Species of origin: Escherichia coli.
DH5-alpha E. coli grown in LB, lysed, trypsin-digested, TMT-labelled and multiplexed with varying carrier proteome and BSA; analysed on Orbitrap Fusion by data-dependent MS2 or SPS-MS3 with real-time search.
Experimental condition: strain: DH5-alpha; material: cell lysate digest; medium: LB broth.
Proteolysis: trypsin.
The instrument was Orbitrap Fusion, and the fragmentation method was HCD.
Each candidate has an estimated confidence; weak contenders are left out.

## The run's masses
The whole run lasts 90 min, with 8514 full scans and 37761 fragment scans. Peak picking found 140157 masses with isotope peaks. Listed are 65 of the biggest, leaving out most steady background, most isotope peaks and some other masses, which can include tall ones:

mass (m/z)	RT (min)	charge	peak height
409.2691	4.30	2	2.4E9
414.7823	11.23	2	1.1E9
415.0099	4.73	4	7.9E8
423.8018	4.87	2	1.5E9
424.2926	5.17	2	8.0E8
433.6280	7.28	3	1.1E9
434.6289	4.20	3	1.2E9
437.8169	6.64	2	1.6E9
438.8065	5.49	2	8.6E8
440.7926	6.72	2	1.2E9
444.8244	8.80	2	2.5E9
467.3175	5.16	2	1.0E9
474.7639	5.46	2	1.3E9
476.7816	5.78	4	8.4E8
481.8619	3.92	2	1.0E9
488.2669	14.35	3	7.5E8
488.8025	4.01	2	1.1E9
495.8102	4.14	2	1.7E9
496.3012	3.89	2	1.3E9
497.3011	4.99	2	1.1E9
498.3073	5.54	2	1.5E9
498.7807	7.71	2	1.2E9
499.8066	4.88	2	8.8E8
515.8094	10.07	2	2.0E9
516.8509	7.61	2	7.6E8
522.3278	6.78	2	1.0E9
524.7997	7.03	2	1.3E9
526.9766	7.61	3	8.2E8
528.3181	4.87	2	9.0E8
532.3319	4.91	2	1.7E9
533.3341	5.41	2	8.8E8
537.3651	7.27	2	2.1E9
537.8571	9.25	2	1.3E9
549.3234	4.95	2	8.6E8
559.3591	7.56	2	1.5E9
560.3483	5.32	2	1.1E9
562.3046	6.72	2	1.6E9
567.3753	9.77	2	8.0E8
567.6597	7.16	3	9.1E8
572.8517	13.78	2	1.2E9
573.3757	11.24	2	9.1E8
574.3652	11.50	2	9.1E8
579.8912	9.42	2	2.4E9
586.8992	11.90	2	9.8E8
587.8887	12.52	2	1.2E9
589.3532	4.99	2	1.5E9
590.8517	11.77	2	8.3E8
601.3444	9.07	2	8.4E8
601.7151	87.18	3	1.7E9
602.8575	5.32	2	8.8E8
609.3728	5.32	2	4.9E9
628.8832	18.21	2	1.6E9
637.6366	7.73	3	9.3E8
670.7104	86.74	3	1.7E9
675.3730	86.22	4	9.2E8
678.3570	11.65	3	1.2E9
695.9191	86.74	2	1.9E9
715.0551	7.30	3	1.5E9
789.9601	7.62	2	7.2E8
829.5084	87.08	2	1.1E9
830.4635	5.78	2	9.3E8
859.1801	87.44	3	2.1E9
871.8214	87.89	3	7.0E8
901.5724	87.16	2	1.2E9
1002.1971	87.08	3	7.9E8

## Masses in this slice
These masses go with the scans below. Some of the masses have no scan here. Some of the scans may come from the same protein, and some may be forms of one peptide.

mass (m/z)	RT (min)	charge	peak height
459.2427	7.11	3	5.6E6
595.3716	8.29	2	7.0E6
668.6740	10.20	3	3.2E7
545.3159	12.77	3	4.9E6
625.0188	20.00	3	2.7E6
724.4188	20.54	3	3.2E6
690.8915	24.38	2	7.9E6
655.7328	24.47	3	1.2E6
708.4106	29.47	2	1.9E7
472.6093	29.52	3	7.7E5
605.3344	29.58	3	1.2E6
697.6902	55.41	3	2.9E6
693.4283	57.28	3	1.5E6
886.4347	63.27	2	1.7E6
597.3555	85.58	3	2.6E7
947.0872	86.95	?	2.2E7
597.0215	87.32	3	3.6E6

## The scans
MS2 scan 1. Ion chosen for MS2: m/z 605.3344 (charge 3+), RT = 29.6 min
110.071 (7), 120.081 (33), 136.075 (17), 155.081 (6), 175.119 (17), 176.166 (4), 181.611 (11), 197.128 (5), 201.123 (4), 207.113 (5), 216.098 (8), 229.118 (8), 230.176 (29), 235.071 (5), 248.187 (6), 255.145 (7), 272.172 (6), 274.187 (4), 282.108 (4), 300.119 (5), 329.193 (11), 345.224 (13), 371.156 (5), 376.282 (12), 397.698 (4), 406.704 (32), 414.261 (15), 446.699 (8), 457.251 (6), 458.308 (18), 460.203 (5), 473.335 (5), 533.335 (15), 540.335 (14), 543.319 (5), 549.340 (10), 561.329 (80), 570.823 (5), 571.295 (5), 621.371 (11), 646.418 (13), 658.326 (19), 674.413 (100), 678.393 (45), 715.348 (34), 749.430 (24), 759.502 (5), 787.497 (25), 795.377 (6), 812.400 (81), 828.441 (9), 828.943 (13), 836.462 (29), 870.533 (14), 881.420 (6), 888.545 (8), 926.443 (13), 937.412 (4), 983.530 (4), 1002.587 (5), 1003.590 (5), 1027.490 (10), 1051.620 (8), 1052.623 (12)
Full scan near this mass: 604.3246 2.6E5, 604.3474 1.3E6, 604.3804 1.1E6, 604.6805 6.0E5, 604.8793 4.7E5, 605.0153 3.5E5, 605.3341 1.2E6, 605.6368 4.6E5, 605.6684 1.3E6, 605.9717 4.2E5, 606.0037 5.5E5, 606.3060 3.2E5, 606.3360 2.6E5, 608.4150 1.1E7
Peptide candidates:
* [TMT6plex]-PSFLITNPGSNQGPR [near certain]
Protein: Alkyl hydroperoxide reductase subunit F (ahpF, P35340)
Fragment matches: 175.119 y1, 272.172 y2, 329.193 y3, 457.251 y4, 571.295 y5, 658.326 y6, 715.348 y7, 812.400 y8, 406.704 y8++, 926.443 y9, 1027.490 y10, 674.413 b4, 787.497 b5, 888.545 b6, 1002.587 b7, 255.145 y2-NH3, 795.377 y8-NH3, 397.698 y8-H2O++, 870.533 b6-H2O, 155.081 internal PG, 216.098 internal TN, 120.081 F immonium, 1003.590 b7 M+1

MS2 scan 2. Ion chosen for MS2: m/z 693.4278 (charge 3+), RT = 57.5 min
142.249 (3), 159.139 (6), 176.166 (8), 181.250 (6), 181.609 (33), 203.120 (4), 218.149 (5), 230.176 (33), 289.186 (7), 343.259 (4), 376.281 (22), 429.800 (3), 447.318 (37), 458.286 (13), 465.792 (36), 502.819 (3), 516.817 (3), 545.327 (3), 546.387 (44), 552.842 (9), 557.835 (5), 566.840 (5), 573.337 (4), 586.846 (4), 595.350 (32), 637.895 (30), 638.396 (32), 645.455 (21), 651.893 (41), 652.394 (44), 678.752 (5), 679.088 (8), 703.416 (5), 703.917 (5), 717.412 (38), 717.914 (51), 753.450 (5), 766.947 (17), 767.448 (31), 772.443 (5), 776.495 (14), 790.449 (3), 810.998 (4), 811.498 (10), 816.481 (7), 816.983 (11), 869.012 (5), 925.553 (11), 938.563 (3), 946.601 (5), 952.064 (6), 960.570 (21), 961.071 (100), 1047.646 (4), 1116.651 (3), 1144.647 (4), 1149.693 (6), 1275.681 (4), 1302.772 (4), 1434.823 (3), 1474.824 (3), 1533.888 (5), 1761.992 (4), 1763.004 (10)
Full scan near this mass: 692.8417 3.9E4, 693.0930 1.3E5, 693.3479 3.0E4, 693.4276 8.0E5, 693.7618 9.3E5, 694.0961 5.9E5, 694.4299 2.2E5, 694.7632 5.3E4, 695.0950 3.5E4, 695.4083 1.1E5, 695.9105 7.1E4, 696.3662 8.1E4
Peptide candidates:
* [TMT6plex]-LDK[TMT6plex]DTTGLMVVAK[TMT6plex] [near certain]
Protein: Ribosomal large subunit pseudouridine synthase D (rluD, Q8X9F0)
Fragment matches: 376.281 y1, 447.318 y2, 546.387 y3, 645.455 y4, 776.495 y5, 946.601 y7, 1047.646 y8, 810.998 y11++, 343.259 b1, 458.286 b2, 465.792 b4++, 566.840 b6++, 595.350 b7++, 1302.772 b8, 651.893 b8++, 717.412 b9++, 766.947 b10++, 816.481 b11++, 557.835 b6-H2O++, 652.394 b8++ M+1, 717.914 b9++ M+1, 767.448 b10++ M+1, 816.983 b11++ M+1

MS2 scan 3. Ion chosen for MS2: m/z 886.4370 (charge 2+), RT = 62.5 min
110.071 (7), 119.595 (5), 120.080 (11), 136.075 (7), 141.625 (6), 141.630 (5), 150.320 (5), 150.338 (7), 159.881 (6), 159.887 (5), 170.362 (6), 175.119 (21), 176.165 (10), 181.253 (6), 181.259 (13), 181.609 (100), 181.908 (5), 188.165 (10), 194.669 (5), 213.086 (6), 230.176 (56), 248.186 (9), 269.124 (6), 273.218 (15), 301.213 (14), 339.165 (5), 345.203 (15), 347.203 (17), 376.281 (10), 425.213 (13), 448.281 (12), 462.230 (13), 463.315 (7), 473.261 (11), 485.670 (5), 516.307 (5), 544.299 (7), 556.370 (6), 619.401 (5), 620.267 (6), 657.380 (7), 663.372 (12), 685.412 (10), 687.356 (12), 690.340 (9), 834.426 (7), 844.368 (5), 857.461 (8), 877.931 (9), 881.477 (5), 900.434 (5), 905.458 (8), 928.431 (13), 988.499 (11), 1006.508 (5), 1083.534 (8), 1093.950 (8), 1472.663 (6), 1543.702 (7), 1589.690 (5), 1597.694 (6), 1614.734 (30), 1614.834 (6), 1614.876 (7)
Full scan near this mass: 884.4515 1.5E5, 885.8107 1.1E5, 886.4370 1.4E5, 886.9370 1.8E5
Peptide candidates:
* [TMT6plex]-DQALAEMFPDYSR [near certain]
Protein: Ribosomal large subunit pseudouridine synthase D (rluD, Q8X9F0)
Fragment matches: 175.119 y1, 425.213 y3, 345.203 b1, 473.261 b2, 544.299 b3, 657.380 b4, 857.461 b6, 988.499 b7, 620.267 y5-NH3, 516.307 a3, 877.931 precursor-NH3++, 120.080 F immonium, 136.075 Y immonium

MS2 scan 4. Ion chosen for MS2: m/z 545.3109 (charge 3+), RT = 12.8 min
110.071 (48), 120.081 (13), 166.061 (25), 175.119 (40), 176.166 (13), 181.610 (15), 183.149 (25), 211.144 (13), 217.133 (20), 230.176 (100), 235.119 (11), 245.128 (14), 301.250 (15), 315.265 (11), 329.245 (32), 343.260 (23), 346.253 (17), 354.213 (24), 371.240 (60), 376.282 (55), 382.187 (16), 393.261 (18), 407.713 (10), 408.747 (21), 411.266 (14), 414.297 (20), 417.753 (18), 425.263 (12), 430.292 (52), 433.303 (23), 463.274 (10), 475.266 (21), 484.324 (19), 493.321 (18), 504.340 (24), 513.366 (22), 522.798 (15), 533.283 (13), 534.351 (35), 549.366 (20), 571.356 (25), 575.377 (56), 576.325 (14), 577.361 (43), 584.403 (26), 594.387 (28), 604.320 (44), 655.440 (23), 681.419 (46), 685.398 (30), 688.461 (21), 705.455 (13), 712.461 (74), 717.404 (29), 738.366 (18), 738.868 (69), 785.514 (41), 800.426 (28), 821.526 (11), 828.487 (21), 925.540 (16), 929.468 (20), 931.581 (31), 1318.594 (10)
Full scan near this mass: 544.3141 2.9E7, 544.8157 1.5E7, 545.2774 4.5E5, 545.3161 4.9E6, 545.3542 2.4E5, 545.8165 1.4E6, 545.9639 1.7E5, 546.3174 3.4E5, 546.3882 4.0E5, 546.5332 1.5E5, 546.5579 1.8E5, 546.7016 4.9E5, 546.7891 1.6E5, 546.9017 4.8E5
Peptide candidates:
* VTFK[TMT6plex]EDNSLPVR [near certain]
Protein: Alkyl hydroperoxide reductase subunit F (ahpF, P35340)
Fragment matches: 175.119 y1, 371.240 y3, 484.324 y4, 571.356 y5, 685.398 y6, 800.426 y7, 929.468 y8, 717.404 y10++, 705.455 b4, 417.753 b5++, 475.266 b6++, 354.213 y3-NH3, 408.747 b5-H2O++, 120.081 F immonium

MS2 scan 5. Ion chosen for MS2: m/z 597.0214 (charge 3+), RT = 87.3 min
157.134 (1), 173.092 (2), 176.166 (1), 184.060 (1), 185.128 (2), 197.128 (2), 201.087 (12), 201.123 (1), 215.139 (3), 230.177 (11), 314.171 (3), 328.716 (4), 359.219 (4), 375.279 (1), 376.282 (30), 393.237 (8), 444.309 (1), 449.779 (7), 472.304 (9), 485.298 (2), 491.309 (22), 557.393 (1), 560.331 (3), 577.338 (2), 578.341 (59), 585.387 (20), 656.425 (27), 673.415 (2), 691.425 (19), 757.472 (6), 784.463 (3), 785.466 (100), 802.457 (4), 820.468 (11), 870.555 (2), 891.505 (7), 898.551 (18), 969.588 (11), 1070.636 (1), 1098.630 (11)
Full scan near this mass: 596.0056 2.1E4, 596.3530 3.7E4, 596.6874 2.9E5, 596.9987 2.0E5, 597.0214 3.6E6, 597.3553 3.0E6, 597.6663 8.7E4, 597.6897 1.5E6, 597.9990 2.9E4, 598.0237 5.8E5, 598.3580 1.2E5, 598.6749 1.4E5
Peptide candidates:
* [TMT6plex]-ELLAEIAELSDK[TMT6plex] [near certain]
Protein: Alkyl hydroperoxide reductase subunit F (ahpF, P35340)
Fragment matches: 376.282 y1, 491.309 y2, 578.341 y3, 691.425 y4, 820.468 y5, 891.505 y6, 359.219 b1, 472.304 b2, 585.387 b3, 656.425 b4, 785.466 b5, 898.551 b6, 969.588 b7, 1098.630 b8, 560.331 y3-H2O, 673.415 y4-H2O, 802.457 y5-H2O, 444.309 a2, 557.393 a3, 757.472 a5, 870.555 a6, 1070.636 a8, 157.134 internal LA-CO, 173.092 internal AE-CO, 185.128 internal LA, 201.087 internal AE, 201.123 internal LS, 314.171 internal LAE

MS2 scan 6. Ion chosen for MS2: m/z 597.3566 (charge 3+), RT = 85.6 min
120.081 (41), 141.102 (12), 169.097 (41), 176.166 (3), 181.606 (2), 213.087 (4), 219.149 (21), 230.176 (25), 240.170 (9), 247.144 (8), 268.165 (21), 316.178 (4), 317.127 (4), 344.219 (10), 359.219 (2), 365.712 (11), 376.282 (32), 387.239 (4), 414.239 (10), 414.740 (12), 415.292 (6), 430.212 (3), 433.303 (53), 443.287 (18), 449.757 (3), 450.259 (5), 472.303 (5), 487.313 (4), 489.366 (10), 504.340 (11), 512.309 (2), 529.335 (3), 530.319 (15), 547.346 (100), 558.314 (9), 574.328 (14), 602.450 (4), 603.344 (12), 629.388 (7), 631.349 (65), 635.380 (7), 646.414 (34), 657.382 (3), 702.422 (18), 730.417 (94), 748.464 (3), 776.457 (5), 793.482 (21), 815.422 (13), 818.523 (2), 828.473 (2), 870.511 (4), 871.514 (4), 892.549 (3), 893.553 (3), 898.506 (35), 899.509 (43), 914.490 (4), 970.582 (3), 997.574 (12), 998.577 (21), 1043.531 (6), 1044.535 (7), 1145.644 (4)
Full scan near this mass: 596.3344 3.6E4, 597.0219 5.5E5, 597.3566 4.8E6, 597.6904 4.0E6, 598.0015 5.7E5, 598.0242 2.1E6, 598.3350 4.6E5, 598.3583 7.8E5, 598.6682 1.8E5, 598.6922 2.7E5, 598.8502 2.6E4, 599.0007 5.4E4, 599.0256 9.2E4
Peptide candidates:
* [TMT6plex]-NVMGVPAVFVNGK[TMT6plex] [near certain]
Protein: Alkyl hydroperoxide reductase subunit F (ahpF, P35340)
Fragment matches: 376.282 y1, 433.303 y2, 547.346 y3, 646.414 y4, 793.482 y5, 892.549 y6, 344.219 b1, 443.287 b2, 574.328 b3, 631.349 b4, 730.417 b5, 898.506 b7, 997.574 b8, 529.335 y3-H2O, 530.319 y3-NH3, 629.388 y4-NH3, 776.457 y5-NH3, 415.292 a2, 702.422 a5, 870.511 a7, 141.102 internal PA-CO, 169.097 internal PA, 219.149 internal VF-CO, 247.144 internal VF, 268.165 internal VPA, 120.081 F immonium

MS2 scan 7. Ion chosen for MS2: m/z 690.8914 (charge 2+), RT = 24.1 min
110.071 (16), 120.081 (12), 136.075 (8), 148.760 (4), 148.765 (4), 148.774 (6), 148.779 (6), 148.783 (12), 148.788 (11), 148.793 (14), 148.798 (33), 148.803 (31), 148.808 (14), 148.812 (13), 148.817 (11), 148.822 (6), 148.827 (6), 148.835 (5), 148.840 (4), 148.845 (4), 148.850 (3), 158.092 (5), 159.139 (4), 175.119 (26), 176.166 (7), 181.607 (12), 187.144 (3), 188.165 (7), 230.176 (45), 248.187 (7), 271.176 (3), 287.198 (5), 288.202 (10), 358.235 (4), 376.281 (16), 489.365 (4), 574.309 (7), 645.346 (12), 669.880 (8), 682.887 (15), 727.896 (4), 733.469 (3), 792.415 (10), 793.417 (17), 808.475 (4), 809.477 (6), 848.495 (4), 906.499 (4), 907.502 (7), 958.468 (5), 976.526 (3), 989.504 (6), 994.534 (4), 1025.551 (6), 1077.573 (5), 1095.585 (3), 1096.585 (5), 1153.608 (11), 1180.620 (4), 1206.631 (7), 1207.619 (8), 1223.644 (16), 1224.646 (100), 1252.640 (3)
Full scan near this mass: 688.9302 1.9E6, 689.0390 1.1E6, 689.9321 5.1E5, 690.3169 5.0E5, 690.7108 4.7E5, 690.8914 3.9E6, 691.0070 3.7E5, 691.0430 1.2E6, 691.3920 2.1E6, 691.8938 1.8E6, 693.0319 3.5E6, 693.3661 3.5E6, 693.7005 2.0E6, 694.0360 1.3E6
Peptide candidates:
* [TMT6plex]-GASEAFISTLR [very likely]
Protein: Ribosomal large subunit pseudouridine synthase D (rluD, Q8X9F0)
Fragment matches: 175.119 y1, 288.202 y2, 287.198 b1, 358.235 b2, 574.309 b4, 645.346 b5, 792.415 b6, 158.092 y1-NH3, 271.176 y2-NH3, 1077.573 y10-NH3, 120.081 F immonium

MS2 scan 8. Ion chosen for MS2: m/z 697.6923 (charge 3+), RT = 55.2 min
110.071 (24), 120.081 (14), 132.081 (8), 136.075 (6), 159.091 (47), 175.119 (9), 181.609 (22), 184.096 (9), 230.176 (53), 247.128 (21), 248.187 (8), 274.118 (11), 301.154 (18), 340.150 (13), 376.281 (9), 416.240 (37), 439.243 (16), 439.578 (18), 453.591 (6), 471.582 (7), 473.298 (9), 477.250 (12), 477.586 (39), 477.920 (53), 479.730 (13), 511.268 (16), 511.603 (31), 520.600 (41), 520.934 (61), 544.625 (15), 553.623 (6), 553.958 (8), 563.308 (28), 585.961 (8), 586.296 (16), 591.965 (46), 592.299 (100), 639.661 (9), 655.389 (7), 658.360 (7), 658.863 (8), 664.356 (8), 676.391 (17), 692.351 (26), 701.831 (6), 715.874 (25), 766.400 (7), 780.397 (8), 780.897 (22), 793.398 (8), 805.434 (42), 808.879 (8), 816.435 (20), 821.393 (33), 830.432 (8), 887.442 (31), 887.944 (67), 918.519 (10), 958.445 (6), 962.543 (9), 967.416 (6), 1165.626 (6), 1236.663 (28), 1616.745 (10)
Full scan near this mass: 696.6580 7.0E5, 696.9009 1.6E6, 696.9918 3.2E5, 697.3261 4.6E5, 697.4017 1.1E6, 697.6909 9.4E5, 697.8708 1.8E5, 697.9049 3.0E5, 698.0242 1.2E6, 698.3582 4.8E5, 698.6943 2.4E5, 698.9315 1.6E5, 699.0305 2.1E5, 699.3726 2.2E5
Peptide candidates:
* [TMT6plex]-ADFEEHK[TMT6plex]DEVDWL [near certain]
Protein: Ribosomal large subunit pseudouridine synthase D (rluD, Q8X9F0)
Fragment matches: 416.240 b2, 563.308 b3, 692.351 b4, 821.393 b5, 958.445 b6, 479.730 b6++, 658.360 b7++, 715.874 b8++, 780.397 b9++, 887.442 b11++, 664.356 a4, 793.398 a5, 110.071 H immonium, 120.081 F immonium, 159.091 W immonium, 658.863 b7++ M+1

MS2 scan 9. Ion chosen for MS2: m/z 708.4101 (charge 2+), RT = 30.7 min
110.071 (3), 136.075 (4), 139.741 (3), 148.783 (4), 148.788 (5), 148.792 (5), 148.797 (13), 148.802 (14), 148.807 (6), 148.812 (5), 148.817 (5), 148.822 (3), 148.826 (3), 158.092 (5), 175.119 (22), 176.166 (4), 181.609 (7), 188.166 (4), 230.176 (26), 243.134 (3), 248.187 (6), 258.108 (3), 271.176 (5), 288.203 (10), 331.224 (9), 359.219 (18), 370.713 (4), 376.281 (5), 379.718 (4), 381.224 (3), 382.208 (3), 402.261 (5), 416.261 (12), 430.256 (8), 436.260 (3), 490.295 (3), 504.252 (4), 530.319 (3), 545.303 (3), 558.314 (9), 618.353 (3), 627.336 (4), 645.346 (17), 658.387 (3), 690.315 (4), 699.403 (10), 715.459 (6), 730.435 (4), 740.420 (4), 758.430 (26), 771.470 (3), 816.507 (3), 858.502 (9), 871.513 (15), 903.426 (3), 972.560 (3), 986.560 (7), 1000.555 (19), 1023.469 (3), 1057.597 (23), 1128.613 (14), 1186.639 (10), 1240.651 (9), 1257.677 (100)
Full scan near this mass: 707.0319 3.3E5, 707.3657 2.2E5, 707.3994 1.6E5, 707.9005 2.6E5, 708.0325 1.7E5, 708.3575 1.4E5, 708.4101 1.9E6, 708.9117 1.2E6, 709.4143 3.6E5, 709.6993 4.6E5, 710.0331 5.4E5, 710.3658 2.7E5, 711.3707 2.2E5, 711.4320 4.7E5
Peptide candidates:
* [TMT6plex]-EAQSLLEQIR [near certain]
Protein: Alkyl hydroperoxide reductase subunit F (ahpF, P35340)
Fragment matches: 175.119 y1, 288.203 y2, 416.261 y3, 545.303 y4, 658.387 y5, 771.470 y6, 858.502 y7, 986.560 y8, 1057.597 y9, 558.314 b3, 645.346 b4, 758.430 b5, 871.513 b6, 1000.555 b7, 1128.613 b8, 158.092 y1-NH3, 271.176 y2-NH3, 627.336 b4-H2O, 740.420 b5-H2O, 530.319 a3, 972.560 a7, 699.403 precursor-H2O++, 243.134 internal LE, 258.108 internal EQ

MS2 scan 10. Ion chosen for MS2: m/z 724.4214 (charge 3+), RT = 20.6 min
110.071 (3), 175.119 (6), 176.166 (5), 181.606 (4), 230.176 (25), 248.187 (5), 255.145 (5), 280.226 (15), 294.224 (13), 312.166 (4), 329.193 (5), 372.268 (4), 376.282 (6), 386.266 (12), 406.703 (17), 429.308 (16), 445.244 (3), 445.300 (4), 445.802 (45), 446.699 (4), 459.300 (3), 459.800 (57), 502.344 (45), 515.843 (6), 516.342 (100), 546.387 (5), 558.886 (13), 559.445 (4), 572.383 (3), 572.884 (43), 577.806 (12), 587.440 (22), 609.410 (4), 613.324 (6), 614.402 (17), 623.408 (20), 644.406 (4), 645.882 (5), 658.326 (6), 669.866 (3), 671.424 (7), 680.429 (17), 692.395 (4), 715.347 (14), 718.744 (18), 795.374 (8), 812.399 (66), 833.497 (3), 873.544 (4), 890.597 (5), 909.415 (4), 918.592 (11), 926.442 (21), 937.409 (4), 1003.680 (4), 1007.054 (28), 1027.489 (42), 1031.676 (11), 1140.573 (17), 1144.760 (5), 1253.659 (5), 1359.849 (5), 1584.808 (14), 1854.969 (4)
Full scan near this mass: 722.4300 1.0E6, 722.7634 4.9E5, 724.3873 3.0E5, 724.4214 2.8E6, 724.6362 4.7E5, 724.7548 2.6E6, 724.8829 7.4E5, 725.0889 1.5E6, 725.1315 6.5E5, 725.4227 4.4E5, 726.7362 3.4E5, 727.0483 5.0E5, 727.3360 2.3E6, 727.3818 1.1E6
Relative to scan 1, the neutral mass is about 357.26 Da heavier. Recurring here: scan 1's y1, y3, y6, y7, y8, y8++, y9 and y10. Moved by the same mass: scan 1's b4 to 1031.676 (b5 here), b5 to 1144.760 (b6 here), b7 to 1359.849 (b8 here).
Peptide candidates:
* [TMT6plex]-K[TMT6plex]PSFLITNPGSNQGPR [near certain]
Protein: Alkyl hydroperoxide reductase subunit F (ahpF, P35340)
Fragment matches: 175.119 y1, 329.193 y3, 658.326 y6, 715.347 y7, 812.399 y8, 406.703 y8++, 926.442 y9, 1027.489 y10, 1140.573 y11, 1253.659 y12, 1584.808 y15, 587.440 b1, 294.224 b1++, 386.266 b3++, 918.592 b4, 459.800 b4++, 1031.676 b5, 516.342 b5++, 1144.760 b6, 572.884 b6++, 623.408 b7++, 1359.849 b8, 680.429 b8++, 255.145 y2-NH3, 312.166 y3-NH3, 795.374 y8-NH3, 909.415 y9-NH3, 614.402 b7-H2O++, 671.424 b8-H2O++, 559.445 a1, 890.597 a4, 1003.680 a5, 718.744 precursor-NH3+++, 445.244 internal PSFL

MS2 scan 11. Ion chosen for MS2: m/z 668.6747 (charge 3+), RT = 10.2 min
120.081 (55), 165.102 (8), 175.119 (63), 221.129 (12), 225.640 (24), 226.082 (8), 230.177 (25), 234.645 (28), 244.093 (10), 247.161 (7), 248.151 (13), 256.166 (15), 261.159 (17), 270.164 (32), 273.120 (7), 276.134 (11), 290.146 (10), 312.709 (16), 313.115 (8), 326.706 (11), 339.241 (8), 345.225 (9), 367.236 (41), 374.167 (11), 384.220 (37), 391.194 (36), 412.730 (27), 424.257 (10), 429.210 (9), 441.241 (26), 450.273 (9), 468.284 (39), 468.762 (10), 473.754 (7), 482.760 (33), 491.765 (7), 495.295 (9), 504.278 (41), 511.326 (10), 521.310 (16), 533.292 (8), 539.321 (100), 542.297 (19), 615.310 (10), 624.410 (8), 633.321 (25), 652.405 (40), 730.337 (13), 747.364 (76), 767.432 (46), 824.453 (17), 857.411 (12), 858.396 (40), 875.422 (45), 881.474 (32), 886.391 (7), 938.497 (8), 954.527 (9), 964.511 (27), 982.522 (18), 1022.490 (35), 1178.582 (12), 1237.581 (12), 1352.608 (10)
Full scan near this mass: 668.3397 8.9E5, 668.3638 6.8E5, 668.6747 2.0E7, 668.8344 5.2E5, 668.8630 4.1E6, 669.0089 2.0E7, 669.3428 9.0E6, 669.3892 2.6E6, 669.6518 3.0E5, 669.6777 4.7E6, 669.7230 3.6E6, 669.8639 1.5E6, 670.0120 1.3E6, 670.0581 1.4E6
Peptide candidates:
* [TMT6plex]-HTAIDGGTFQNEITDR [near certain]
Protein: Alkyl hydroperoxide reductase subunit F (ahpF, P35340)
Fragment matches: 175.119 y1, 290.146 y2, 391.194 y3, 504.278 y4, 633.321 y5, 747.364 y6, 875.422 y7, 1022.490 y8, 1237.581 y11, 1352.608 y12, 367.236 b1, 468.284 b2, 234.645 b2++, 539.321 b3, 270.164 b3++, 652.405 b4, 326.706 b4++, 767.432 b5, 384.220 b5++, 824.453 b6, 412.730 b6++, 881.474 b7, 441.241 b7++, 982.522 b8, 491.765 b8++, 273.120 y2-NH3, 374.167 y3-NH3, 615.310 y5-H2O, 730.337 y6-NH3, 857.411 y7-H2O, 858.396 y7-NH3, 429.210 y7-H2O++, 450.273 b2-H2O, 225.640 b2-H2O++, 521.310 b3-H2O, 261.159 b3-H2O++, 964.511 b8-H2O, 482.760 b8-H2O++, 339.241 a1, 511.326 a3, 624.410 a4, 954.527 a8, 226.082 internal NE-H2O, 244.093 internal NE, 276.134 internal FQ, 120.081 F immonium

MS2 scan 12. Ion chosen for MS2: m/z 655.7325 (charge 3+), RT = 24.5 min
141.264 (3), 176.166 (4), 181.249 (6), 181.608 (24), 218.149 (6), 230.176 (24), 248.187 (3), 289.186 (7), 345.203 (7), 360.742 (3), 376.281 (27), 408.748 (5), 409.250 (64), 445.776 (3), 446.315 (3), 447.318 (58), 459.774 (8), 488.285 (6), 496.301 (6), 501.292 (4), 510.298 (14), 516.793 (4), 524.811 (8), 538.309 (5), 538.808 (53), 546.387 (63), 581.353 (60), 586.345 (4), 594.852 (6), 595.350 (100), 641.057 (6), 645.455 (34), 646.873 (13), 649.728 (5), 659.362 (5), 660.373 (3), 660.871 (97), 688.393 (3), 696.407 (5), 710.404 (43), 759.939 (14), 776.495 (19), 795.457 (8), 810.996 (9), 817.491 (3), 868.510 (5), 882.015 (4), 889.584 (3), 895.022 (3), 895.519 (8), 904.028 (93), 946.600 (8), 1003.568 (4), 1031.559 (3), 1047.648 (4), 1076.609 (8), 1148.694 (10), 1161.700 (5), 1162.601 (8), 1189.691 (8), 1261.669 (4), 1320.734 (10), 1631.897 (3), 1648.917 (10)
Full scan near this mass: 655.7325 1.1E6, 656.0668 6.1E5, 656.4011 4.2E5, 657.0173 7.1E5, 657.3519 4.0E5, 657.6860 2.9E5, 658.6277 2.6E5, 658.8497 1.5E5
Against scan 2, this peptide measures about 113.09 Da lighter. Shared peaks include scan 2's y1, y2, y3, y4, y5, y7, y8 and y11++. Shifted by that mass, divided by the ion's charge: that scan's b2 to 345.203 (b1 here), b4++ to 409.250 (b3++ here), b6++ to 510.298 (b5++ here), b7++ to 538.808 (b6++ here), b8 to 1189.691 (b7 here).
Peptide candidates:
* [TMT6plex]-DK[TMT6plex]DTTGLMVVAK[TMT6plex] [near certain]
Protein: Ribosomal large subunit pseudouridine synthase D (rluD, Q8X9F0)
Fragment matches: 376.281 y1, 447.318 y2, 546.387 y3, 645.455 y4, 776.495 y5, 889.584 y6, 946.600 y7, 1047.648 y8, 1148.694 y9, 810.996 y11++, 345.203 b1, 817.491 b3, 409.250 b3++, 459.774 b4++, 510.298 b5++, 1076.609 b6, 538.808 b6++, 1189.691 b7, 595.350 b7++, 1320.734 b8, 660.871 b8++, 710.404 b9++, 759.939 b10++, 795.457 b11++, 501.292 b5-H2O++, 586.345 b7-H2O++, 1161.700 a7, 649.728 precursor-H2O+++

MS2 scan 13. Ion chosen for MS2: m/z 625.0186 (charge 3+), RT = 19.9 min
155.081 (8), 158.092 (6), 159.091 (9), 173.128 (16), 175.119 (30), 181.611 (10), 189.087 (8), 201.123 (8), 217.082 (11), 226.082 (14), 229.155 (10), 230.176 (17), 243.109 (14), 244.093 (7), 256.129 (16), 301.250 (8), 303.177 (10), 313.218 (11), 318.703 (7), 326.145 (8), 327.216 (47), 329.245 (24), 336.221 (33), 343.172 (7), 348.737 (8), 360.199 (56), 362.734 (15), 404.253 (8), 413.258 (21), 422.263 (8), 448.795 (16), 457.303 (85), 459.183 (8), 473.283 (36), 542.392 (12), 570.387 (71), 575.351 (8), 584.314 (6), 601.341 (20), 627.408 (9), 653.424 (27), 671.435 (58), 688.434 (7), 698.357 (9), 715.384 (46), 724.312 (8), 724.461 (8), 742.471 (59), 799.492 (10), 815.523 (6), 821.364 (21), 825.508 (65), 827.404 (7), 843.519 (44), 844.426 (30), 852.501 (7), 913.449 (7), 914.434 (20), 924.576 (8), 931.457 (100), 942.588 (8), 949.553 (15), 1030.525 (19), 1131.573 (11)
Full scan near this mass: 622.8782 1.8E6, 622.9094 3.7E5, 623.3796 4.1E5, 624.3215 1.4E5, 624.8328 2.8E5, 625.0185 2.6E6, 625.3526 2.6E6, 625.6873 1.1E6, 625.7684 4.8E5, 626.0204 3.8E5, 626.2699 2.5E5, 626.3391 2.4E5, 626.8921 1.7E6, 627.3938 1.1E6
Peptide candidates:
* [TMT6plex]-VQLTATVSENQLGQR [near certain]
Protein: Ribosomal large subunit pseudouridine synthase D (rluD, Q8X9F0)
Fragment matches: 175.119 y1, 303.177 y2, 360.199 y3, 473.283 y4, 601.341 y5, 715.384 y6, 844.426 y7, 931.457 y8, 1030.525 y9, 1131.573 y10, 671.435 b4, 742.471 b5, 843.519 b6, 942.588 b7, 158.092 y1-NH3, 343.172 y3-NH3, 584.314 y5-NH3, 698.357 y6-NH3, 827.404 y7-NH3, 913.449 y8-H2O, 914.434 y8-NH3, 653.424 b4-H2O, 724.461 b5-H2O, 825.508 b6-H2O, 924.576 b7-H2O, 815.523 a6, 173.128 internal TV-CO, 189.087 internal SE-CO, 201.123 internal TV, 217.082 internal SE, 226.082 internal EN-H2O, 243.109 internal NQ, 244.093 internal EN, 459.183 internal SENQ

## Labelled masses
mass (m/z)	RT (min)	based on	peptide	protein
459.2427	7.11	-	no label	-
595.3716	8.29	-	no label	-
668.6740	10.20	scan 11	[TMT6plex]-HTAIDGGTFQNEITDR	ahpF
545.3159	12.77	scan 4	VTFK[TMT6plex]EDNSLPVR	ahpF
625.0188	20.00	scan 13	[TMT6plex]-VQLTATVSENQLGQR	rluD
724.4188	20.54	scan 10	[TMT6plex]-K[TMT6plex]PSFLITNPGSNQGPR	ahpF
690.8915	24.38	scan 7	[TMT6plex]-GASEAFISTLR	rluD
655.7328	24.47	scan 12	[TMT6plex]-DK[TMT6plex]DTTGLMVVAK[TMT6plex]	rluD
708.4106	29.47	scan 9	[TMT6plex]-EAQSLLEQIR	ahpF
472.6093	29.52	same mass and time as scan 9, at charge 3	[TMT6plex]-EAQSLLEQIR	ahpF
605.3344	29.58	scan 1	[TMT6plex]-PSFLITNPGSNQGPR	ahpF
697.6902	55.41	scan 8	[TMT6plex]-ADFEEHK[TMT6plex]DEVDWL	rluD
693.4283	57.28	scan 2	[TMT6plex]-LDK[TMT6plex]DTTGLMVVAK[TMT6plex]	rluD
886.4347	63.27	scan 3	[TMT6plex]-DQALAEMFPDYSR	rluD
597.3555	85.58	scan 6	[TMT6plex]-NVMGVPAVFVNGK[TMT6plex]	ahpF
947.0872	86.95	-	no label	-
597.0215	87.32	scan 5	[TMT6plex]-ELLAEIAELSDK[TMT6plex]	ahpF

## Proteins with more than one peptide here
- Scans 1, 4, 5, 6, 9, 10 and 11: 7 peptides of Alkyl hydroperoxide reductase subunit F (ahpF, P35340). These scans cover residues 38-77, 104-113 and 151-179 of its 521 residues.
- Scans 2, 3, 7, 8, 12 and 13: 6 peptides of Ribosomal large subunit pseudouridine synthase D (rluD, Q8X9F0). These scans cover residues 5-19, 21-33, 138-150, 262-272 and 314-326 of its 326 residues.